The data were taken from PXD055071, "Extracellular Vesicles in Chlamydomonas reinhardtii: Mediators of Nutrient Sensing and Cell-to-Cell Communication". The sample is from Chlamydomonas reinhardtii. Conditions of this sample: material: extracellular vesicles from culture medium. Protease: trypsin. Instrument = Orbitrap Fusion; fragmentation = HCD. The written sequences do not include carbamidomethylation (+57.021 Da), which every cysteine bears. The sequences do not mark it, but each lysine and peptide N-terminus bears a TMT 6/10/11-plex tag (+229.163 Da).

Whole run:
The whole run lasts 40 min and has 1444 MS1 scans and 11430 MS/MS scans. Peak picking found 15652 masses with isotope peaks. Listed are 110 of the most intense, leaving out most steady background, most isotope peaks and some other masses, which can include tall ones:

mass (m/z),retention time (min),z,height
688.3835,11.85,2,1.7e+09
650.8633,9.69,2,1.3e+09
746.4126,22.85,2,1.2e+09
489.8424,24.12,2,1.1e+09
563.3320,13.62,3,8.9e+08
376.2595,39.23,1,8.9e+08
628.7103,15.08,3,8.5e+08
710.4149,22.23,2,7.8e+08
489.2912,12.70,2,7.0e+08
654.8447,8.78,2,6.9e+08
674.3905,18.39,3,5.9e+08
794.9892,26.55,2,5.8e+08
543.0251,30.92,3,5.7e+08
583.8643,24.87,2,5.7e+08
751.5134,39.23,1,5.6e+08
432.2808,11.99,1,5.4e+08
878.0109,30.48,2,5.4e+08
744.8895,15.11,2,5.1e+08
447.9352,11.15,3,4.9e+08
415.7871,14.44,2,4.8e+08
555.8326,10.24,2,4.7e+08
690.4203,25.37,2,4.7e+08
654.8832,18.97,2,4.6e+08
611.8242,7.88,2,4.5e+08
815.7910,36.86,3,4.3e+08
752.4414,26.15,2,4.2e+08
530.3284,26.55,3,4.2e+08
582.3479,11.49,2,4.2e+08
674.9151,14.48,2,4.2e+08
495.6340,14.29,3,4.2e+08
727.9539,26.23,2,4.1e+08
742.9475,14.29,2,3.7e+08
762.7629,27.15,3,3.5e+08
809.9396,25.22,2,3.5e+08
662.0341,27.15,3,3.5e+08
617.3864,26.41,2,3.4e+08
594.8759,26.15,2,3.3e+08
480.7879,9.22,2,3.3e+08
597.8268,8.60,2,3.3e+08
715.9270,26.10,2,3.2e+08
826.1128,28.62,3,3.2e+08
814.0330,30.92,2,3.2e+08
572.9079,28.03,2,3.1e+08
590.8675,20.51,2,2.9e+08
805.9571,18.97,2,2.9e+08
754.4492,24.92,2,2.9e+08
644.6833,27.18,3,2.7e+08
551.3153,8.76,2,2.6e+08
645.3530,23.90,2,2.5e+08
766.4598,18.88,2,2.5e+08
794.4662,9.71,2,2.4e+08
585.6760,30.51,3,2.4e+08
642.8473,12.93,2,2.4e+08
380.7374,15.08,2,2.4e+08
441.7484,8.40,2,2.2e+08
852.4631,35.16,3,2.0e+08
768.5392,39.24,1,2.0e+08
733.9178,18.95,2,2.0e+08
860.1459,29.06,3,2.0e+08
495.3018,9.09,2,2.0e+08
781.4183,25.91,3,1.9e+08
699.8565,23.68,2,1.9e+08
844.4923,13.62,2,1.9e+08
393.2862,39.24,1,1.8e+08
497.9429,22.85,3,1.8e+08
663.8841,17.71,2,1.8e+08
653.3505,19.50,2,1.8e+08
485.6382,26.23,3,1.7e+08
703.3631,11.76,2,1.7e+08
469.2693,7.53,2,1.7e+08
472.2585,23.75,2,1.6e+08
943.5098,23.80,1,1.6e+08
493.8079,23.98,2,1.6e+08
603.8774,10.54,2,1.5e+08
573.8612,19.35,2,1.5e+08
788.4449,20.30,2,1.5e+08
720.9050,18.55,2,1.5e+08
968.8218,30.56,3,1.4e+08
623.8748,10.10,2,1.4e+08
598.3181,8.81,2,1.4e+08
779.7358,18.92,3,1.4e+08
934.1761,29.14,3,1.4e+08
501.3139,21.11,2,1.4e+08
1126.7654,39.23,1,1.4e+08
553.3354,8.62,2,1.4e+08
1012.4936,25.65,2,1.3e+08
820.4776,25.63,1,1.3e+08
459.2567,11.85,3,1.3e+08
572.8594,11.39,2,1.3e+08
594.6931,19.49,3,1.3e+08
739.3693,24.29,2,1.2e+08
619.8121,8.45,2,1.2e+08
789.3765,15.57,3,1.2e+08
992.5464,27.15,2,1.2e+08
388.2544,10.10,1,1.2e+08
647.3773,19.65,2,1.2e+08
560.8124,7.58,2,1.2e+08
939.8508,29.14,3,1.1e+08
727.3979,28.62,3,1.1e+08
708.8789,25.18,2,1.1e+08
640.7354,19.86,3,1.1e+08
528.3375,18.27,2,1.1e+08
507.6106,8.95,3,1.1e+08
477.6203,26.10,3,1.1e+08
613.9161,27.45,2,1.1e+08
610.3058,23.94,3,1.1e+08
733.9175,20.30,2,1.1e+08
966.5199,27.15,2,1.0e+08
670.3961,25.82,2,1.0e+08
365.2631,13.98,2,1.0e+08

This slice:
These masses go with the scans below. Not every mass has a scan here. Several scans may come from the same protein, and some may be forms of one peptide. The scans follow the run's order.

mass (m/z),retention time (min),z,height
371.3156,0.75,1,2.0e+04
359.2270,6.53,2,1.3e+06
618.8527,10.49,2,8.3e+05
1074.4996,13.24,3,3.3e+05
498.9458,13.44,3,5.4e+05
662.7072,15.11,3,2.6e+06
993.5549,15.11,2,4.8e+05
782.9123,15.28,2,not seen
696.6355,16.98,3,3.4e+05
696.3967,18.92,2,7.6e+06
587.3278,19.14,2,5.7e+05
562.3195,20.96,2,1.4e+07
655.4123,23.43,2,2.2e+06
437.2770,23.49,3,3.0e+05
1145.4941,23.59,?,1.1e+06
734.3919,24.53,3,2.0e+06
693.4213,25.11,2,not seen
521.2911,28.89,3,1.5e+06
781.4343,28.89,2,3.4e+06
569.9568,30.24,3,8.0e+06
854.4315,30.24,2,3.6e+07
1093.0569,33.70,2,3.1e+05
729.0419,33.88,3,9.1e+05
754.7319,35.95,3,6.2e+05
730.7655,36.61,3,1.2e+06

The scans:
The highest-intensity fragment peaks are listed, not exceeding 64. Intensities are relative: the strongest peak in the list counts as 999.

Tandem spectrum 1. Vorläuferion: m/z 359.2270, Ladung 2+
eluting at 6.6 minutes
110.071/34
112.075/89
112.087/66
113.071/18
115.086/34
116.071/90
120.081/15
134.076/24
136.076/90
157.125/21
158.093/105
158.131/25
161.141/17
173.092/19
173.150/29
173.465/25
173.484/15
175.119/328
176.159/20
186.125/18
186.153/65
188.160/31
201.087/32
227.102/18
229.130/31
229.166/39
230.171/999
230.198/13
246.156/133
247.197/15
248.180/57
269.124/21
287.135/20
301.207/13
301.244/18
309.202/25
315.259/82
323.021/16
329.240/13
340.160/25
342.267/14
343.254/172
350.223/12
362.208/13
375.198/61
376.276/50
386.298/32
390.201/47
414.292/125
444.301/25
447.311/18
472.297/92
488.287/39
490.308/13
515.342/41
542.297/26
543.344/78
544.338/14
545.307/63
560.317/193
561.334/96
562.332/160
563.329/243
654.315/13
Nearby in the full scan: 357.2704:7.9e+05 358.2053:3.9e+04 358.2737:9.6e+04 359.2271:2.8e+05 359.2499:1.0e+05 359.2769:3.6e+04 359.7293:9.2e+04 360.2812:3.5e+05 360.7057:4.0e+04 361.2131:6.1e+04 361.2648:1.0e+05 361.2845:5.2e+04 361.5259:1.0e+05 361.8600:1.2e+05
Explained peaks: none
Proposed sequence: not identified

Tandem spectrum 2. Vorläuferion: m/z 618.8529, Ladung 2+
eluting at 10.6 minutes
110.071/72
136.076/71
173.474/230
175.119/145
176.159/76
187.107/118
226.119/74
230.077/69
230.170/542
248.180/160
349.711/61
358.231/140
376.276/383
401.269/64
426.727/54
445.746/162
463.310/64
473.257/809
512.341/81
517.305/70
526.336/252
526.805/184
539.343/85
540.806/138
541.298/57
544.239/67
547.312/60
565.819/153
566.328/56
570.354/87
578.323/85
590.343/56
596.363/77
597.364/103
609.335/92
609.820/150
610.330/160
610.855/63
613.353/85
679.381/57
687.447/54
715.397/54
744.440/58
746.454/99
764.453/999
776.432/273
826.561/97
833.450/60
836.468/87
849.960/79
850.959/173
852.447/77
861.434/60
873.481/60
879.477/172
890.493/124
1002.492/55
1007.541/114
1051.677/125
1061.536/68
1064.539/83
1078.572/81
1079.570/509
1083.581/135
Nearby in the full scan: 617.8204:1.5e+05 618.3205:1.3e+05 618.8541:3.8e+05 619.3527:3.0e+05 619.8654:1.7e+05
Explained peaks: y1 (376.276), y2 (539.343), y3 (596.363), y5 (764.453), y6 (879.477), b1 (358.231), b2 (473.257), b6 (861.434), int. PAG (226.119), Y immonium (136.076), whole tag (230.170)
Proposed sequence: QDPAGYK
Confidence: 0.70
Protein: Uncharacterized protein (CHLRE_11g469650v5, A0A2K3D893), if the peptide is right

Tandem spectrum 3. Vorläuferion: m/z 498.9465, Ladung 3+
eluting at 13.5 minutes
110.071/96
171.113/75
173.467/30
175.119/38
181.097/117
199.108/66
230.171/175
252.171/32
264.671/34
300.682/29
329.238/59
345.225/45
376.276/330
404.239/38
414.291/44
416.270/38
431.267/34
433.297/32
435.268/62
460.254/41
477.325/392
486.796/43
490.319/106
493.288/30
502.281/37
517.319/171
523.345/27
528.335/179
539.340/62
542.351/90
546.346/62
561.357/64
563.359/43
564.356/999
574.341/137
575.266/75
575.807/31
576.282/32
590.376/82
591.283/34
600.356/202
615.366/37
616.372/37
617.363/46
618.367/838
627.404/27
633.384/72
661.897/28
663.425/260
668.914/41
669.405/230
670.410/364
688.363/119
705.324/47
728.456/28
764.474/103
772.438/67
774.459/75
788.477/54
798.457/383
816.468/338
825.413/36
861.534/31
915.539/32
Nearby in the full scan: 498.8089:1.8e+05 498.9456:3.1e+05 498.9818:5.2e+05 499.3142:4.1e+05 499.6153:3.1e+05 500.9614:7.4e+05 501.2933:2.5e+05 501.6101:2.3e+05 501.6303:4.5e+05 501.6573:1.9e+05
Explained peaks: y1 (175.119), y3 (345.225), y4 (460.254), y6 (688.363), b2 (414.291), b3 (542.351), b4 (670.410), b5^2 (404.239), b8^2 (575.807), H immonium (110.071), whole tag (230.171)
Proposed sequence: ALQQHLDDVAR
Confidence: 0.80
Protein: Uncharacterized protein (CHLRE_10g432450v5, A0A2K3D9Y6), if the peptide is right

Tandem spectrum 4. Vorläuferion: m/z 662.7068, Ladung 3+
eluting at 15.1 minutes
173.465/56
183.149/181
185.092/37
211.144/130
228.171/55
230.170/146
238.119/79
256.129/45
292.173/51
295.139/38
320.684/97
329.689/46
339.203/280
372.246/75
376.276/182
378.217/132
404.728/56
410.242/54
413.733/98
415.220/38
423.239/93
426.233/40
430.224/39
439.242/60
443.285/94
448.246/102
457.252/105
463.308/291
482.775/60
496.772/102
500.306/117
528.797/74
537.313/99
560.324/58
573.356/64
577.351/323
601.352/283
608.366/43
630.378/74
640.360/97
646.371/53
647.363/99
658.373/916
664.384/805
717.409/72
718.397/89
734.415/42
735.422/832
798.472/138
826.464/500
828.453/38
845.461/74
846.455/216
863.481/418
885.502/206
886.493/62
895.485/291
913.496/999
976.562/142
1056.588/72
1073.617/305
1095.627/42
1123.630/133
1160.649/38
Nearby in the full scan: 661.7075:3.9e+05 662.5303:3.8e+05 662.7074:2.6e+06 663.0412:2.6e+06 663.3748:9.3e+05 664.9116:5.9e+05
Explained peaks: y1 (376.276), y2 (463.308), y3 (577.351), y4 (664.384), y5 (735.422), y6 (863.481), y7 (976.562), y8 (1073.617), y8^2 (537.313), y9 (1160.649), b2 (372.246), b3 (443.285), b4 (500.306), b5 (601.352), b6 (658.373), b8 (826.464), b9 (913.496), b11 (1123.630), y3-NH3 (560.324), y4-H2O (646.371), y4-NH3 (647.363), y5-H2O (717.409), y5-NH3 (718.397), y6-NH3 (846.455), y6-H2O^2 (423.239), y8-NH3 (1056.588), y8-NH3^2 (528.797), b6-H2O (640.360), b9-H2O (895.485), a5 (573.356), a6 (630.378), a8 (798.472), a9 (885.502), int. PL-CO (183.149), int. SP (185.092), int. PL (211.144), int. TGP-H2O (238.119), int. TGP (256.129), int. PLQ (339.203), int. PLQA (410.242), int. SPLQ (426.233), whole tag (230.170)
Proposed sequence: AAAGTGPASPLQASNSK
Confidence: 0.99
Protein: Uncharacterized protein (CHLRE_10g432450v5, A0A2K3D9Y6)

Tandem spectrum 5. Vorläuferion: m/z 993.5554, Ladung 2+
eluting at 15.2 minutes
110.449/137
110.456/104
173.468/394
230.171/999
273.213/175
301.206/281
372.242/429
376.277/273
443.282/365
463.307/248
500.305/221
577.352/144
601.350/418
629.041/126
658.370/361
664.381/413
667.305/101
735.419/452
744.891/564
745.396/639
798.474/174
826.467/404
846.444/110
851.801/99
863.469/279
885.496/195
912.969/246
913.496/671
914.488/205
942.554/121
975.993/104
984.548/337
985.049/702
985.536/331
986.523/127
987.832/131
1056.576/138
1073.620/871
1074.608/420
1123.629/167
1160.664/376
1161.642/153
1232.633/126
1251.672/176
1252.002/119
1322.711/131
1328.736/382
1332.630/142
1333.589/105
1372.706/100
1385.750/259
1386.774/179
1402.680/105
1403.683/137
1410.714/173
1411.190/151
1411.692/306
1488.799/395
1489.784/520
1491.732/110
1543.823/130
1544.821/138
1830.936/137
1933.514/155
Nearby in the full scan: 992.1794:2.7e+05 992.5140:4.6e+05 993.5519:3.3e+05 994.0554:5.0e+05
The same neutral mass as scan 4, in a different charge state and at about the same time. Shared peaks include scan 4's y1, y2, y3, y4, y5, y6, y8 and y9.
Explained peaks: y1 (376.277), y2 (463.307), y3 (577.352), y4 (664.381), y5 (735.419), y6 (863.469), y8 (1073.620), y9 (1160.664), y11 (1328.736), y12 (1385.750), y14 (1543.823), b1 (301.206), b2 (372.242), b3 (443.282), b4 (500.305), b5 (601.350), b6 (658.370), b8 (826.467), b9 (913.496), b11 (1123.629), b12 (1251.672), b13 (1322.711), y6-NH3 (846.444), y8-NH3 (1056.576), a1 (273.213), a9 (885.496), precursor-H2O^2 (984.548), precursor-NH3^2 (985.049), whole tag (230.171), y14 13C (1544.821)
Proposed sequence: AAAGTGPASPLQASNSK
Confidence: 0.99
Protein: Uncharacterized protein (CHLRE_10g432450v5, A0A2K3D9Y6)

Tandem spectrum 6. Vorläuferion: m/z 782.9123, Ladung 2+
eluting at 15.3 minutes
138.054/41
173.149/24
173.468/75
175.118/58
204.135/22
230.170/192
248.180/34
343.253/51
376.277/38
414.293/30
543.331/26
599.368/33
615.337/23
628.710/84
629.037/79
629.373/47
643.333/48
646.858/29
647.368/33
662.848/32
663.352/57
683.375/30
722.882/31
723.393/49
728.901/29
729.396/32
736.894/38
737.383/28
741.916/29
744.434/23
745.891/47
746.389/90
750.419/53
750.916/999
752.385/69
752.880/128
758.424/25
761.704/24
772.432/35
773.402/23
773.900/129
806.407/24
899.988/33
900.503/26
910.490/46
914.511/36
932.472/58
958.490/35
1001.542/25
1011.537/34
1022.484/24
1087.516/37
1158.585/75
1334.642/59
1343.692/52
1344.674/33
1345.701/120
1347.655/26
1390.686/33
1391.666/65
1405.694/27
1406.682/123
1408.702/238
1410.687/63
Explained peaks: y1 (175.118), y9 (1022.484), b1 (343.253), b2 (414.293), b3 (543.331), b5 (772.432), b7 (914.511), b8 (1001.542), y9-CH4SO (958.490), precursor-CH4SO^2 (750.916), precursor-H2O^2 (773.900), whole tag (230.170)
Proposed sequence: LAETQAASM[+15.9949]IER
Confidence: 0.90
Protein: Uncharacterized protein (CHLRE_10g432450v5, A0A2K3D9Y6)

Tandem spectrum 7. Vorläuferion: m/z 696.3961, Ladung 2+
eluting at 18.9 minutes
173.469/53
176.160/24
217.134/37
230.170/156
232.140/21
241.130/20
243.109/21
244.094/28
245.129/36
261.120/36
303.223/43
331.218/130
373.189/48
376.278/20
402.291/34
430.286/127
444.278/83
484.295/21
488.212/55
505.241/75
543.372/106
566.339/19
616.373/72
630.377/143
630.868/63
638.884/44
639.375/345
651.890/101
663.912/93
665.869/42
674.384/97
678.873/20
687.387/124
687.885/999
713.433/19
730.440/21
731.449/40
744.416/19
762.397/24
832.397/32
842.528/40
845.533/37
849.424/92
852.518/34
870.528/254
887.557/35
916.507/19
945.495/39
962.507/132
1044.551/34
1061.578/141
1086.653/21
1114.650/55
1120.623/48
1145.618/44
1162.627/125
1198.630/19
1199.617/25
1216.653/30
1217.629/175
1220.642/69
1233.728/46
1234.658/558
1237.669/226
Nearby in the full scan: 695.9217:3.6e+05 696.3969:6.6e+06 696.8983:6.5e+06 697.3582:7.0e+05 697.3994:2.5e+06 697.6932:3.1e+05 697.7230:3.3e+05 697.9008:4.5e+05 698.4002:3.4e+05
Explained peaks: y2 (261.120), y4 (505.241), y6 (762.397), y7 (849.424), y8 (962.507), y9 (1061.578), b1 (331.218), b2 (430.286), b3 (543.372), b5 (731.449), b6 (887.557), b6^2 (444.278), b8^2 (566.339), b9^2 (630.377), y2-H2O (243.109), y2-NH3 (244.094), y4-NH3 (488.212), y6-NH3^2 (373.189), y7-NH3 (832.397), y8-NH3 (945.495), y9-NH3 (1044.551), b5-H2O (713.433), b6-NH3 (870.528), b7-NH3^2 (484.295), b8-NH3 (1114.650), a1 (303.223), a2 (402.291), precursor-H2O^2 (687.387), precursor-NH3^2 (687.885), int. PF-CO (217.134), int. PF (245.129), whole tag (230.170)
Proposed sequence: TVLSTRPFQN
Confidence: 0.99
Protein: Uncharacterized protein (CHLRE_10g463370v5, A0A2K3DC16)

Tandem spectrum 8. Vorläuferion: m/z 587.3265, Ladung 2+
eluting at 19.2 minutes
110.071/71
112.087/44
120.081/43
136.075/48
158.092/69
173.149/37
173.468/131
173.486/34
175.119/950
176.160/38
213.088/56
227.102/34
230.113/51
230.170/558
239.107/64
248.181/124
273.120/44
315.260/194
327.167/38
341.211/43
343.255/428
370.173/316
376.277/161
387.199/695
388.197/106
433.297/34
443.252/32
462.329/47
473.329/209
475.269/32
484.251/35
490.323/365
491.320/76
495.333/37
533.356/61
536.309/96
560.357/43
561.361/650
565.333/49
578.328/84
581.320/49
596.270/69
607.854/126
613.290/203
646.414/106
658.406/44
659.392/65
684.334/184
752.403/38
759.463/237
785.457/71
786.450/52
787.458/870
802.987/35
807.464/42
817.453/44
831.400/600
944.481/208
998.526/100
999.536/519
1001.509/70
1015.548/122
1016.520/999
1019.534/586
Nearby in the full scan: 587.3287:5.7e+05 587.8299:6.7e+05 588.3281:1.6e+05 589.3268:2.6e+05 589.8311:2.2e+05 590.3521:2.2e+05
Explained peaks: y1 (175.119), y3 (387.199), y5 (613.290), y6 (684.334), y7 (831.400), b1 (343.255), b2 (490.323), b3 (561.361), b5 (787.458), b7 (999.536), y1-NH3 (158.092), y2-NH3 (273.120), y3-NH3 (370.173), y5-NH3 (596.270), a1 (315.260), a2 (462.329), a5 (759.463), precursor-H2O^2 (578.328), int. PD (213.088), int. PE (227.102), R-NH3 immonium (112.087), F immonium (120.081), whole tag (230.170)
Proposed sequence: LFAPEPDR
Confidence: 0.99
Protein: Protein ROOT HAIR DEFECTIVE 3 homolog (CHLRE_10g439600v5, A0A2K3DAF4)

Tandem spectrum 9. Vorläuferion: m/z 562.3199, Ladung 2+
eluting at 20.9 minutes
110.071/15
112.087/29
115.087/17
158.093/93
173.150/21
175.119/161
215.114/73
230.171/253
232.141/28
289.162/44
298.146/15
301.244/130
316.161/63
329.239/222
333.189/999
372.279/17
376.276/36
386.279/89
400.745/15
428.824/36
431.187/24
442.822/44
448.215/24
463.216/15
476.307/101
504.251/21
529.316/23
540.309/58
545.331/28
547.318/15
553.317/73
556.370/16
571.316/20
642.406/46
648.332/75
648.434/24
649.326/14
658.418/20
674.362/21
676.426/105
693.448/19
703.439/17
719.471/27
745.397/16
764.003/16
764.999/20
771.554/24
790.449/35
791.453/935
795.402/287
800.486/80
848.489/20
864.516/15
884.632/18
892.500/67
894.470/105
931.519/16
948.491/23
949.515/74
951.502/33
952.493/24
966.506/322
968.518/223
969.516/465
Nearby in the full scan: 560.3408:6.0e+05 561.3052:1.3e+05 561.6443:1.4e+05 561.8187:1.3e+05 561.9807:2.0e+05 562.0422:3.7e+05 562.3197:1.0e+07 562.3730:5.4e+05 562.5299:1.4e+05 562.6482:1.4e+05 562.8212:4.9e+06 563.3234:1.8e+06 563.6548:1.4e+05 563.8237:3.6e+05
Explained peaks: y1 (175.119), y2 (232.141), y3 (333.189), y4 (448.215), y6 (648.332), y7 (795.402), b1 (329.239), b2 (476.307), b4 (676.426), b5 (791.453), b6 (892.500), b7 (949.515), y1-NH3 (158.093), y2-NH3 (215.114), y3-NH3 (316.161), y4-NH3 (431.187), b3-H2O (545.331), b4-H2O (658.418), b7-H2O (931.519), a1 (301.244), a4 (648.434), precursor-H2O^2 (553.317), R-NH3 immonium (112.087), whole tag (230.171)
Proposed sequence: VFSLDTGR
Confidence: 0.99
Protein: Uncharacterized protein (CHLRE_12g517150v5, A8J6A7)

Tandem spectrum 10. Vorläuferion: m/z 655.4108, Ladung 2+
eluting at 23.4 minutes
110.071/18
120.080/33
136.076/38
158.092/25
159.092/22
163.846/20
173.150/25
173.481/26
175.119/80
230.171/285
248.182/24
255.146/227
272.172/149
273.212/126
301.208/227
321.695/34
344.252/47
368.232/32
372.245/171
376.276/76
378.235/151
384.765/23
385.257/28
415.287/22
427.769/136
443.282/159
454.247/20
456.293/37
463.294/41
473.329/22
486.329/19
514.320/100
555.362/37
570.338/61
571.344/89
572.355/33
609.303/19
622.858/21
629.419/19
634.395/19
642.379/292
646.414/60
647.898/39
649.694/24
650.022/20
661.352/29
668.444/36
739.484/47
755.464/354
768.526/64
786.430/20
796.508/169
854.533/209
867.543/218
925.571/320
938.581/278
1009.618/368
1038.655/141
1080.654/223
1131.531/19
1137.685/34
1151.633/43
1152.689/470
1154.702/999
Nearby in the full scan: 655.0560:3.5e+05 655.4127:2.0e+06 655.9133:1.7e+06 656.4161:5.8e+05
Explained peaks: y1 (175.119), y2 (272.172), y3 (385.257), y4 (456.293), y5 (555.362), y6 (668.444), y7 (739.484), y8 (796.508), y9 (867.543), y10 (938.581), y11 (1009.618), b1 (301.208), b2 (372.245), b3 (443.282), b4 (514.320), b5 (571.344), b6 (642.379), b7 (755.464), b8 (854.533), b9 (925.571), b10 (1038.655), y1-NH3 (158.092), y2-NH3 (255.146), y3-NH3 (368.232), a1 (273.212), a2 (344.252), a3 (415.287), precursor-H2O^2 (646.414), whole tag (230.171)
Proposed sequence: AAAAGALVALPR
Confidence: 0.99
Protein: Uncharacterized protein (CHLRE_10g432450v5, A0A2K3D9Y6)

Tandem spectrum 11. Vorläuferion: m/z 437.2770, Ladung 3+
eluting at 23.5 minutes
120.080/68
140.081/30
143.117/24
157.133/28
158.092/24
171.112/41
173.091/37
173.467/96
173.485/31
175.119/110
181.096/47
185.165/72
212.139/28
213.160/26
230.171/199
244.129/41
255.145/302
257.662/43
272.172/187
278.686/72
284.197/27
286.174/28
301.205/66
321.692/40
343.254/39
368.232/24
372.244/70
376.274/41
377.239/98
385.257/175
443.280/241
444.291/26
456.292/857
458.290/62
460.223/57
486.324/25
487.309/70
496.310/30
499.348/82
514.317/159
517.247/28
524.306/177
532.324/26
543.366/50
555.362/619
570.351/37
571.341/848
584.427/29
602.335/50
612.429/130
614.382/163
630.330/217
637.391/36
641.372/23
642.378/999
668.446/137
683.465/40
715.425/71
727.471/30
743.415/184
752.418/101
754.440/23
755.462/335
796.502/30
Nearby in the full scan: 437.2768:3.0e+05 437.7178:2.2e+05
The same neutral mass as scan 10, at another charge and at about the same time. The peaks in common include that scan's b7, y1, y2, y3, y4, y5, y6 and y8.
Explained peaks: y1 (175.119), y2 (272.172), y3 (385.257), y4 (456.292), y5 (555.362), y6 (668.446), y8 (796.502), b1 (301.205), b2 (372.244), b3 (443.280), b4 (514.317), b5 (571.341), b6 (642.378), b7 (755.462), y1-NH3 (158.092), y2-NH3 (255.145), y3-NH3 (368.232), b4-H2O (496.310), a4 (486.324), a6 (614.382), a7 (727.471), int. VA-CO (143.117), int. VA (171.112), int. LV-CO (185.165), int. LV (213.160), int. ALV (284.197), whole tag (230.171)
Proposed sequence: AAAAGALVALPR
Confidence: 0.99
Protein: Uncharacterized protein (CHLRE_10g432450v5, A0A2K3D9Y6)

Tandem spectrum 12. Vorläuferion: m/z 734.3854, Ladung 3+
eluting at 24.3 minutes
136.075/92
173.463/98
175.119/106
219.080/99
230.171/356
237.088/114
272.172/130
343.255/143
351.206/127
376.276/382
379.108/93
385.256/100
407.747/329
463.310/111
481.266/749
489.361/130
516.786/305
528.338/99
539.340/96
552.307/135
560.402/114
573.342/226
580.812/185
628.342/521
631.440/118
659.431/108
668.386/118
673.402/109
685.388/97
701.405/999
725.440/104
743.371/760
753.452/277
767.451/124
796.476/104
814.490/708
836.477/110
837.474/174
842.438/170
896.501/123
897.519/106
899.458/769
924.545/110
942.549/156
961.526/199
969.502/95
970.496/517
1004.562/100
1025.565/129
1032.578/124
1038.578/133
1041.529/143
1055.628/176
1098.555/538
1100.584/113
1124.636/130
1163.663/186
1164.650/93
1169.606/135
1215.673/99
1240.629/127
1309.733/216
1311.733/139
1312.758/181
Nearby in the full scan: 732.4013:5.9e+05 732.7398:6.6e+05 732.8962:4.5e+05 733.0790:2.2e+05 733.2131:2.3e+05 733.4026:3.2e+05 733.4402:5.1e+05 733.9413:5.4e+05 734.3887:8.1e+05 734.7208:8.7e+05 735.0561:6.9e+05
Explained peaks: y1 (175.119), y2 (272.172), y3 (385.256), y6 (628.342), y7 (743.371), y8 (842.438), y9 (899.458), y10 (970.496), y11 (1041.529), y12 (1098.555), y14 (1240.629), b3 (573.342), b4 (701.405), b5 (814.490), b6 (961.526), b5-H2O (796.476), int. M[+15.9949]A (219.080), whole tag (230.171)
Proposed sequence: TLEQIM[+15.9949]AAGAAGVN[+0.9840]GGELPR
Confidence: 0.98
Protein: Uncharacterized protein (CHLRE_10g432450v5, A0A2K3D9Y6)

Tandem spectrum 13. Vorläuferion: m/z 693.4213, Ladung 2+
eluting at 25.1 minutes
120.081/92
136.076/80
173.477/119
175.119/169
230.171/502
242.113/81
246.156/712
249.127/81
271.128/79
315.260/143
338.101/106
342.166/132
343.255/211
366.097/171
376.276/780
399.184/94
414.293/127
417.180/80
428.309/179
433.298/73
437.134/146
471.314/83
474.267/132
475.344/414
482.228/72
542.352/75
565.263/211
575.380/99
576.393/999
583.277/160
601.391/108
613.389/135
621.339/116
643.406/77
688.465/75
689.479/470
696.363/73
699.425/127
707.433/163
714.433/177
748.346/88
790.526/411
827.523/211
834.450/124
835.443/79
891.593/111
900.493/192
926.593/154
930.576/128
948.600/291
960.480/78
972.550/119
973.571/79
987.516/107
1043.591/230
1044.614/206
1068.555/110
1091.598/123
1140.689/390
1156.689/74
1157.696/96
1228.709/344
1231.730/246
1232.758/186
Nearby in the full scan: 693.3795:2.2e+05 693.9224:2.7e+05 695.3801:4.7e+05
Explained peaks: y1 (175.119), y2 (246.156), y10 (972.550), y11 (1043.591), b1 (343.255), b2 (414.293), b3 (471.314), b4 (542.352), b5 (643.406), b6 (714.433), b7 (827.523), b8 (926.593), b10 (1140.689), a1 (315.260), whole tag (230.171)
Proposed sequence: LAGATALVVDAR
Confidence: 0.99
Protein: Uncharacterized protein (CHLRE_10g463370v5, A0A2K3DC16)

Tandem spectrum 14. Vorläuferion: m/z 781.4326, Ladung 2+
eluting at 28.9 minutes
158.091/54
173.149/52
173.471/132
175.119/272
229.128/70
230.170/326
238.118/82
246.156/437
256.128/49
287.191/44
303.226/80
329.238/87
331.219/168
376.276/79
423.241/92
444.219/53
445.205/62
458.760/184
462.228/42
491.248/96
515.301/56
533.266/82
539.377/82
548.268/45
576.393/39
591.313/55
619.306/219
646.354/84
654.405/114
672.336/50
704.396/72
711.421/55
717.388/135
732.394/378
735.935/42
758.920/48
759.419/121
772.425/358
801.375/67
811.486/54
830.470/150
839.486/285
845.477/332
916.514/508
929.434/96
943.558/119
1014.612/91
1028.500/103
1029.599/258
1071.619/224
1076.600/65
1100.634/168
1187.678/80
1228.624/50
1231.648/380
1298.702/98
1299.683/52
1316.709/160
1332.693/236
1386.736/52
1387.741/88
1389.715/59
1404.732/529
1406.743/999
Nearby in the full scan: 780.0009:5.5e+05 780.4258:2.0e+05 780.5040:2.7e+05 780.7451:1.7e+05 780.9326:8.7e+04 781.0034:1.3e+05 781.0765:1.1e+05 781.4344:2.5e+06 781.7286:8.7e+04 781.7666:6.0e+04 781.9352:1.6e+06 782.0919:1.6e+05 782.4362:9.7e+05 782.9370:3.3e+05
Explained peaks: y1 (175.119), y2 (246.156), y4 (462.228), y5 (533.266), y6 (646.354), y7 (717.388), y8 (830.470), y9 (943.558), y11 (1071.619), y12 (1231.648), b1 (331.219), b2 (491.248), b3 (548.268), b4 (619.306), b5 (732.394), b6 (845.477), b7 (916.514), b8 (1029.599), b9 (1100.634), b10 (1187.678), b11 (1316.709), b12 (1387.741), y1-NH3 (158.091), y2-NH3 (229.128), y4-H2O (444.219), y4-NH3 (445.205), b11-H2O (1298.702), a1 (303.226), a4 (591.313), a5 (704.396), precursor-H2O^2 (772.425), whole tag (230.170)
Proposed sequence: TCGALLALASEAR
Confidence: 0.99
Protein: Uncharacterized protein (CHLRE_10g432450v5, A0A2K3D9Y6)

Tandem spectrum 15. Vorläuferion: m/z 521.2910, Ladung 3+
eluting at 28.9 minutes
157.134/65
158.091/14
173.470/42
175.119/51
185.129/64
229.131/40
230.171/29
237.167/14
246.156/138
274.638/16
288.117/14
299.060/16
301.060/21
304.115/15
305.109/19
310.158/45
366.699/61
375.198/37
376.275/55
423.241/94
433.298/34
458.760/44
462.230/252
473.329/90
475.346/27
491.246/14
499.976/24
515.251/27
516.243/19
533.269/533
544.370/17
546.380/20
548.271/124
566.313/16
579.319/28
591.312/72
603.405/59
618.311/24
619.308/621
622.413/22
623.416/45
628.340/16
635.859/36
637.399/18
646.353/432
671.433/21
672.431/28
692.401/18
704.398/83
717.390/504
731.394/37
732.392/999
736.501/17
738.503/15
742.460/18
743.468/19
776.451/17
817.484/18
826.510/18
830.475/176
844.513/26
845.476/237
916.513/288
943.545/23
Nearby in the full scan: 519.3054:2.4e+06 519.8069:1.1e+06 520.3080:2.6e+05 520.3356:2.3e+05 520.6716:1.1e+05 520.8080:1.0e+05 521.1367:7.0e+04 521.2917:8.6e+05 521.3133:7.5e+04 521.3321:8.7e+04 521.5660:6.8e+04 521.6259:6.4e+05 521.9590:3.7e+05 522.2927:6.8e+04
Same neutral mass as scan 14, in a different charge state and at about the same time. Shared peaks include that scan's b7, y1, y2, y4, y5, y6, y7 and y8.
Explained peaks: y1 (175.119), y2 (246.156), y3 (375.198), y4 (462.230), y5 (533.269), y6 (646.353), y7 (717.390), y8 (830.475), b2 (491.246), b3 (548.271), b4 (619.308), b5 (732.392), b6 (845.476), b7 (916.513), y1-NH3 (158.091), y2-NH3 (229.131), y5-NH3 (516.243), y6-H2O (628.340), a4 (591.312), a5 (704.398), a6 (817.484), int. AL-CO (157.134), int. AL (185.129), int. ASE (288.117), whole tag (230.171)
Proposed sequence: TCGALLALASEAR
Confidence: 0.99
Protein: Uncharacterized protein (CHLRE_10g432450v5, A0A2K3D9Y6)

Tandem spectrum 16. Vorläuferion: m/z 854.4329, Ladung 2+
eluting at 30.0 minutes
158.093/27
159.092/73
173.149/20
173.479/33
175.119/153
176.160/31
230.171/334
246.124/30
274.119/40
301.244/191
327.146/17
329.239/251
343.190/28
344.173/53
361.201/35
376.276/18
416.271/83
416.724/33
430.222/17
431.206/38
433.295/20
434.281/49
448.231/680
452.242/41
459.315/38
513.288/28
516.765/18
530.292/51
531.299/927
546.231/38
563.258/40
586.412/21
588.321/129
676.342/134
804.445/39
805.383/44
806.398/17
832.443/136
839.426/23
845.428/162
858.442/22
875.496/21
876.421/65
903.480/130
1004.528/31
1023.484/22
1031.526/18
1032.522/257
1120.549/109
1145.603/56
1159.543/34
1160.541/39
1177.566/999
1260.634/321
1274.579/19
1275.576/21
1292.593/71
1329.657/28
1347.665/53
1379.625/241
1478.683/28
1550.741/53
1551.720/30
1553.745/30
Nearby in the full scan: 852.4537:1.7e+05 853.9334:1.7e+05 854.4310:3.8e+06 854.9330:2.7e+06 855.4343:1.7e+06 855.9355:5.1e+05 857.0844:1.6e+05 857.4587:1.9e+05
Explained peaks: y1 (175.119), y2 (361.201), y3 (448.231), y4 (563.258), y5 (676.342), y6 (805.383), y7 (876.421), y8 (1023.484), y9 (1120.549), y10 (1177.566), y11 (1292.593), y12 (1379.625), b1 (329.239), b2 (416.271), b3 (531.299), b4 (588.321), b6 (832.443), b7 (903.480), b8 (1032.522), b9 (1145.603), b10 (1260.634), b11 (1347.665), y1-NH3 (158.093), y2-H2O (343.190), y2-NH3 (344.173), y3-H2O (430.222), y3-NH3 (431.206), y4-NH3 (546.231), y10-NH3 (1160.541), y11-H2O (1274.579), y11-NH3 (1275.576), b3-H2O (513.288), b11-H2O (1329.657), a1 (301.244), a6 (804.445), a8 (1004.528), precursor-H2O^2 (845.428), int. SW-CO (246.124), int. SW (274.119), W immonium (159.092), whole tag (230.171)
Proposed sequence: VSN[+0.9840]GPFAEIDSWR
Confidence: 0.99
Protein: Uncharacterized protein (CHLRE_10g463370v5, A0A2K3DC16)

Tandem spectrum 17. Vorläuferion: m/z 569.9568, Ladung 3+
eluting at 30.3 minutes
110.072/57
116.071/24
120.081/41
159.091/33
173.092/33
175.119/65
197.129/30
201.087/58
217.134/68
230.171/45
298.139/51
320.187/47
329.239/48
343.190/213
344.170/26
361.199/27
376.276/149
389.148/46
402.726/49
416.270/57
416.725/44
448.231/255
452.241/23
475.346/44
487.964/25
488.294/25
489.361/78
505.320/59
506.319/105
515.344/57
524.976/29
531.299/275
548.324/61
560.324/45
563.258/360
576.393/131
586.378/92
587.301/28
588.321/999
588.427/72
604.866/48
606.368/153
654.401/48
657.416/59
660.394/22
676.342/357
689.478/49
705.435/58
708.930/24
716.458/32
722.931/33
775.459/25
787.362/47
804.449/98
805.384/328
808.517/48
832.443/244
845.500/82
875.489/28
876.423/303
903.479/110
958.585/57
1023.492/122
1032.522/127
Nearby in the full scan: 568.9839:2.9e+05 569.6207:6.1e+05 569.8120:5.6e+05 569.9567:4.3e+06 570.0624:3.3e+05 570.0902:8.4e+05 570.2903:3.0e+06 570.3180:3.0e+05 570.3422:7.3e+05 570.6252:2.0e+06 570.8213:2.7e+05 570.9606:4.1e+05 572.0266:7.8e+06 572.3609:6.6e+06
Same neutral mass as scan 16, at another charge and at about the same time. Recurring here: that scan's y1, y2, y3, y4, y5, y6, y7 and y8.
Explained peaks: y1 (175.119), y2 (361.199), y3 (448.231), y4 (563.258), y5 (676.342), y6 (805.384), y7 (876.423), y8 (1023.492), b1 (329.239), b2 (416.270), b3 (531.299), b4 (588.321), b6 (832.443), b7 (903.479), b8 (1032.522), y2-H2O (343.190), y2-NH3 (344.170), a4 (560.324), a6 (804.449), a7 (875.489), int. AE-CO (173.092), int. AE (201.087), int. DSW (389.148), F immonium (120.081), W immonium (159.091), whole tag (230.171)
Proposed sequence: VSN[+0.9840]GPFAEIDSWR
Confidence: 0.99
Protein: Uncharacterized protein (CHLRE_10g463370v5, A0A2K3DC16)

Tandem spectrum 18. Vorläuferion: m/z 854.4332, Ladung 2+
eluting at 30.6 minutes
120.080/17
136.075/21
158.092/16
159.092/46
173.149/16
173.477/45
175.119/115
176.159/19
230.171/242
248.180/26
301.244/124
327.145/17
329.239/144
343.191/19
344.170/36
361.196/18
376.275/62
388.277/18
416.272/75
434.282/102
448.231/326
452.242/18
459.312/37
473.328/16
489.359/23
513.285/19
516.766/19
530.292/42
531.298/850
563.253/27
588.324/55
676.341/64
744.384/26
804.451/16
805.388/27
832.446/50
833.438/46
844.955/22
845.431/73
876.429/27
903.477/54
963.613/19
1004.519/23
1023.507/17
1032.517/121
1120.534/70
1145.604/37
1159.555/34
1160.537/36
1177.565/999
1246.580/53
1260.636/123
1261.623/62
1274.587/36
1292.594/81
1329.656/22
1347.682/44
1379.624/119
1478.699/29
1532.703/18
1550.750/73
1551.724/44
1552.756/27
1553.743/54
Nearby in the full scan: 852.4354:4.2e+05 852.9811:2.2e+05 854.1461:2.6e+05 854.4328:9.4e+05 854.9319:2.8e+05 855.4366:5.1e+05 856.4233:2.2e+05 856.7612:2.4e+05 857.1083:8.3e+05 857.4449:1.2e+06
Same precursor as scan 16. The peaks in common include scan 16's y4, y5, y6, y7, y9, y10, y11 and y12.
Explained peaks: y1 (175.119), y2 (361.196), y3 (448.231), y4 (563.253), y5 (676.341), y6 (805.388), y7 (876.429), y9 (1120.534), y10 (1177.565), y11 (1292.594), y12 (1379.624), b1 (329.239), b2 (416.272), b3 (531.298), b4 (588.324), b6 (832.446), b7 (903.477), b8 (1032.517), b9 (1145.604), b10 (1260.636), b11 (1347.682), y1-NH3 (158.092), y2-H2O (343.191), y2-NH3 (344.170), y10-H2O (1159.555), y10-NH3 (1160.537), y11-H2O (1274.587), b3-H2O (513.285), b11-H2O (1329.656), a1 (301.244), a2 (388.277), a6 (804.451), precursor-H2O^2 (845.431), F immonium (120.080), W immonium (159.092), whole tag (230.171)
Proposed sequence: VSN[+0.9840]GPFAEIDSWR
Confidence: 0.99
Protein: Uncharacterized protein (CHLRE_10g463370v5, A0A2K3DC16)

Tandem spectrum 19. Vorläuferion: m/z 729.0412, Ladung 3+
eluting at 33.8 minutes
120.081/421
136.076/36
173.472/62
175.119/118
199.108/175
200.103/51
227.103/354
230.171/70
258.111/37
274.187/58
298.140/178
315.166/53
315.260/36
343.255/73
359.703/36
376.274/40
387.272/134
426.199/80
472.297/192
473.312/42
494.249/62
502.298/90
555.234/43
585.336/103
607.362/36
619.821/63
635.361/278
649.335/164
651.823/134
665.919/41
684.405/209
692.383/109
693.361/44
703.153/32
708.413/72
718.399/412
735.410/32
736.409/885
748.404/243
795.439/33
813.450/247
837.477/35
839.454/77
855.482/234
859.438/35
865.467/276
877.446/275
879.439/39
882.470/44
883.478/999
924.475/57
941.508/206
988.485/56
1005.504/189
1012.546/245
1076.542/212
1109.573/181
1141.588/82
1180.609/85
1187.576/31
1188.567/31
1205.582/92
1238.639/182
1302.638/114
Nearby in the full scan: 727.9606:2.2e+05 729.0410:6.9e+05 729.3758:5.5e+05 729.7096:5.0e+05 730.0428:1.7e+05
Explained peaks: y1 (175.119), y2 (274.187), y3 (387.272), y4 (502.298), y5 (649.335), y6 (748.404), y7 (877.446), y8 (1005.504), y9 (1076.542), y10 (1205.582), y11 (1302.638), y11^2 (651.823), b1 (343.255), b2 (472.297), b3 (635.361), b4 (736.409), b5 (883.478), b7 (1109.573), b8 (1180.609), y5-CH4SO (585.336), y6-CH4SO (684.405), y7-CH4SO (813.450), y7-H2O (859.438), y8-CH4SO (941.508), y8-NH3 (988.485), y8-H2O^2 (494.249), y9-CH4SO (1012.546), y10-CH4SO (1141.588), y10-H2O (1187.576), y10-NH3 (1188.567), y11-CH4SO (1238.639), y11-CH4SO^2 (619.821), b4-H2O (718.399), b5-H2O (865.467), a1 (315.260), a3 (607.362), a4 (708.413), a5 (855.482), int. PE-CO (199.108), int. AQ (200.103), int. PE (227.103), int. QE (258.111), int. PEA (298.140), int. PEAQ (426.199), F immonium (120.081), Y immonium (136.076), whole tag (230.171)
Proposed sequence: IEYTFPEAQEVM[+15.9949]DLVR
Confidence: 0.99
Protein: Uncharacterized protein (CHLRE_12g517150v5, A8J6A7)

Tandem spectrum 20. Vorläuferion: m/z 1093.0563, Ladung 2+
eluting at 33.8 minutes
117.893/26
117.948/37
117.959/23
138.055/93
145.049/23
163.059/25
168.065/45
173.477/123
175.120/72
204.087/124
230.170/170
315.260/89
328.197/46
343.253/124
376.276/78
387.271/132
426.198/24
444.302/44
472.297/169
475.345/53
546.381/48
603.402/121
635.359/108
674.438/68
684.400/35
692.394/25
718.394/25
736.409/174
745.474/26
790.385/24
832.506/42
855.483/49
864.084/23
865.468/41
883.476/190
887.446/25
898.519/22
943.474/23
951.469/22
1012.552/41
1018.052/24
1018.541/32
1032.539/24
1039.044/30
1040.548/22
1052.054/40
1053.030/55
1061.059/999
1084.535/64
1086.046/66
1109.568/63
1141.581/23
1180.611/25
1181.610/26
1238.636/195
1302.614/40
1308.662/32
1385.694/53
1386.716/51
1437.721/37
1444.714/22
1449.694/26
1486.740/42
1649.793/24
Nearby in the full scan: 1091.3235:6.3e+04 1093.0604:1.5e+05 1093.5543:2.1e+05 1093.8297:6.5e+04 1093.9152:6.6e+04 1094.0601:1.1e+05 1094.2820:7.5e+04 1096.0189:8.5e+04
The same neutral mass as scan 19, at another charge and at about the same time. Recurring here: that scan's b3, b4, b5, b7, b8, y1, y3 and y11.
Explained peaks: y1 (175.120), y3 (387.271), y11 (1302.614), y12 (1449.694), b1 (343.253), b2 (472.297), b3 (635.359), b4 (736.409), b5 (883.476), b7 (1109.568), b8 (1180.611), b9 (1308.662), b10 (1437.721), y6-CH4SO (684.400), y10-CH4SO (1141.581), y11-CH4SO (1238.636), b4-H2O (718.394), b5-H2O (865.468), a1 (315.260), a2 (444.302), a5 (855.483), precursor-CH4SO^2 (1061.059), precursor-NH3^2 (1084.535), int. PEAQ (426.198), whole tag (230.170), b8 13C (1181.610)
Proposed sequence: IEYTFPEAQEVM[+15.9949]DLVR
Confidence: 0.99
Protein: Uncharacterized protein (CHLRE_12g517150v5, A8J6A7)

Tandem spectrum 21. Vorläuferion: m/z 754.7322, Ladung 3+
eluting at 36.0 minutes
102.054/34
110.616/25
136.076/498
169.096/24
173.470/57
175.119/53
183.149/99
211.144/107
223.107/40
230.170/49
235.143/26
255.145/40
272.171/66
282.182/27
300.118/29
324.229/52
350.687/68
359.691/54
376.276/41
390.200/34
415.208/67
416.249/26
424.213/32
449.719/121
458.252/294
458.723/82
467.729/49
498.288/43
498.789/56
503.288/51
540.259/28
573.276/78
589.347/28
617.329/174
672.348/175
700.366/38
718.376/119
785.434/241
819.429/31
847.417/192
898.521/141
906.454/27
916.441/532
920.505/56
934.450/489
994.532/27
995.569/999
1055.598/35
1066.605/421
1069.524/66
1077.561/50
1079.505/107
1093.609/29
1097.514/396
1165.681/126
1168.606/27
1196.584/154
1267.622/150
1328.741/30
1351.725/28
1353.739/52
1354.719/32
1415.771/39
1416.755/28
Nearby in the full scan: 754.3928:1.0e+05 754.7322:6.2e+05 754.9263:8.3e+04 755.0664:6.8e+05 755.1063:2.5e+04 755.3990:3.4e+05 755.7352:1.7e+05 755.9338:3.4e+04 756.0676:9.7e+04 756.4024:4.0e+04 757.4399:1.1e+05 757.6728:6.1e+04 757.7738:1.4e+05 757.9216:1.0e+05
Explained peaks: y1 (175.119), y2 (272.171), y3 (458.252), y4 (573.276), y5 (672.348), y6 (785.434), y7 (898.521), y8 (995.569), y8^2 (498.288), y9 (1066.605), y10 (1165.681), y11 (1328.741), y12 (1415.771), b1 (390.200), b2 (503.288), b3 (617.329), b4 (718.376), b5 (847.417), b6 (934.450), b7 (1097.514), b8 (1196.584), b9 (1267.622), y2-NH3 (255.145), b4-H2O (700.366), b6-H2O (916.441), b7-H2O (1079.505), a5 (819.429), a6 (906.454), a7 (1069.524), int. AP (169.096), int. PL-CO (183.149), int. PL (211.144), int. APL (282.182), int. PLL (324.229), E immonium (102.054), Y immonium (136.076), whole tag (230.170)
Proposed sequence: CLNTESYVAPLLVDWPR
Confidence: 0.99
Protein: Kringle domain-containing protein (CHLRE_05g240900v5, A0A2K3DT71)

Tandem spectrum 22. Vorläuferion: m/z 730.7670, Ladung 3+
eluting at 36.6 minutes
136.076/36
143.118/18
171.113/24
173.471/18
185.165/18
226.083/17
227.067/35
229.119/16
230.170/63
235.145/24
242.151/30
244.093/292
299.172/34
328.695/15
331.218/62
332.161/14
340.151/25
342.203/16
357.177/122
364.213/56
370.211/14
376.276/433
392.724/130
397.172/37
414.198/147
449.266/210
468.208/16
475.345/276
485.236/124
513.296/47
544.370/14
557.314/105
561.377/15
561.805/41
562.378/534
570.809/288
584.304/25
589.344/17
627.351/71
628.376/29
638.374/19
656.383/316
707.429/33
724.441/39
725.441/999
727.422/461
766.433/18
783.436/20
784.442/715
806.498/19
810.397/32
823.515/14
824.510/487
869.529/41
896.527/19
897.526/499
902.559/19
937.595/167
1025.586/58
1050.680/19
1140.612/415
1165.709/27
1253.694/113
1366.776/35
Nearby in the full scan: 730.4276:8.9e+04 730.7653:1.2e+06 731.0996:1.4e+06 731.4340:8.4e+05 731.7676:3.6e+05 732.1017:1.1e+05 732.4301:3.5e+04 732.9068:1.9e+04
Explained peaks: y1 (376.276), y2 (475.345), y3 (562.378), y4 (725.441), y5 (824.510), y6 (937.595), y7 (1050.680), y8 (1165.709), b1 (331.218), b3 (557.314), b4 (656.383), b5 (727.422), b6 (784.442), b7 (897.526), b8 (1025.586), b9 (1140.612), b10 (1253.694), b11 (1366.776), y3-H2O (544.370), y4-H2O (707.429), y5-H2O (806.498), b4-H2O (638.374), b6-H2O (766.433), a7 (869.529), int. VA-CO (143.118), int. VA (171.113), int. EV (229.119), int. LQ (242.151), int. QD (244.093), int. GLQ (299.172), int. DLL (342.203), int. LQD (357.177), int. AGLQ (370.211), int. GLQD (414.198), Y immonium (136.076), whole tag (230.170)
Proposed sequence: TPEVAGLQDLLVYSVK
Confidence: 0.99
Protein: Uncharacterized protein (CHLRE_09g393543v5, A8J091)

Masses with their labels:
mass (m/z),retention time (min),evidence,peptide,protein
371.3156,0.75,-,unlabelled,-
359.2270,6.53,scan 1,unlabelled,-
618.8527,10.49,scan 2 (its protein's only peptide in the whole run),QDPAGYK (uncertain),"Uncharacterized protein (A0A2K3D893), if the peptide is right (rests on one peptide)"
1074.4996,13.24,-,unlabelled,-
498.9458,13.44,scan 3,ALQQHLDDVAR (uncertain),"Uncharacterized protein (A0A2K3D9Y6), if the peptide is right"
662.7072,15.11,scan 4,AAAGTGPASPLQASNSK,Uncharacterized protein (A0A2K3D9Y6)
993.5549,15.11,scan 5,AAAGTGPASPLQASNSK,Uncharacterized protein (A0A2K3D9Y6)
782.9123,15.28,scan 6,LAETQAASM[+15.9949]IER,Uncharacterized protein (A0A2K3D9Y6)
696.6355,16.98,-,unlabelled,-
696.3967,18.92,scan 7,TVLSTRPFQN,Uncharacterized protein (A0A2K3DC16)
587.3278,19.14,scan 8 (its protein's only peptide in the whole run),LFAPEPDR,Protein ROOT HAIR DEFECTIVE 3 homolog (A0A2K3DAF4) (rests on one peptide)
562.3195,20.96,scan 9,VFSLDTGR,Uncharacterized protein (A8J6A7)
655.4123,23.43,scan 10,AAAAGALVALPR,Uncharacterized protein (A0A2K3D9Y6)
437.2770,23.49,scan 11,AAAAGALVALPR,Uncharacterized protein (A0A2K3D9Y6)
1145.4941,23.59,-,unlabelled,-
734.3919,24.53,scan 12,TLEQIM[+15.9949]AAGAAGVN[+0.9840]GGELPR,Uncharacterized protein (A0A2K3D9Y6)
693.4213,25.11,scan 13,LAGATALVVDAR,Uncharacterized protein (A0A2K3DC16)
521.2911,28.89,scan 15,TCGALLALASEAR,Uncharacterized protein (A0A2K3D9Y6)
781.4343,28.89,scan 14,TCGALLALASEAR,Uncharacterized protein (A0A2K3D9Y6)
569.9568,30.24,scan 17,VSN[+0.9840]GPFAEIDSWR,Uncharacterized protein (A0A2K3DC16)
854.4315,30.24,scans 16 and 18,VSN[+0.9840]GPFAEIDSWR,Uncharacterized protein (A0A2K3DC16)
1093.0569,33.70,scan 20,IEYTFPEAQEVM[+15.9949]DLVR,Uncharacterized protein (A8J6A7)
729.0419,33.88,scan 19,IEYTFPEAQEVM[+15.9949]DLVR,Uncharacterized protein (A8J6A7)
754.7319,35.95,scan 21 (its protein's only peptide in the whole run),CLNTESYVAPLLVDWPR,Kringle domain-containing protein (A0A2K3DT71) (rests on one peptide)
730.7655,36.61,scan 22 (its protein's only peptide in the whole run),TPEVAGLQDLLVYSVK,Uncharacterized protein (A8J091) (rests on one peptide)

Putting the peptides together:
- Scans 4, 5, 6, 10, 11, 12, 14 and 15: 5 peptides of Uncharacterized protein (CHLRE_10g432450v5, A0A2K3D9Y6). These scans cover residues 725-741, 1037-1048, 1217-1229, 1257-1276 and 1314-1325 of its 1577 residues. Scan 3 may belong here too.
- Scans 7, 13, 16, 17 and 18: 3 peptides of Uncharacterized protein (CHLRE_10g463370v5, A0A2K3DC16). These scans cover residues 100-111, 184-196 and 216-225 of its 380 residues.
- Scans 9, 19 and 20: 2 peptides of Uncharacterized protein (CHLRE_12g517150v5, A8J6A7). These scans cover residues 96-103 and 123-138 of its 413 residues.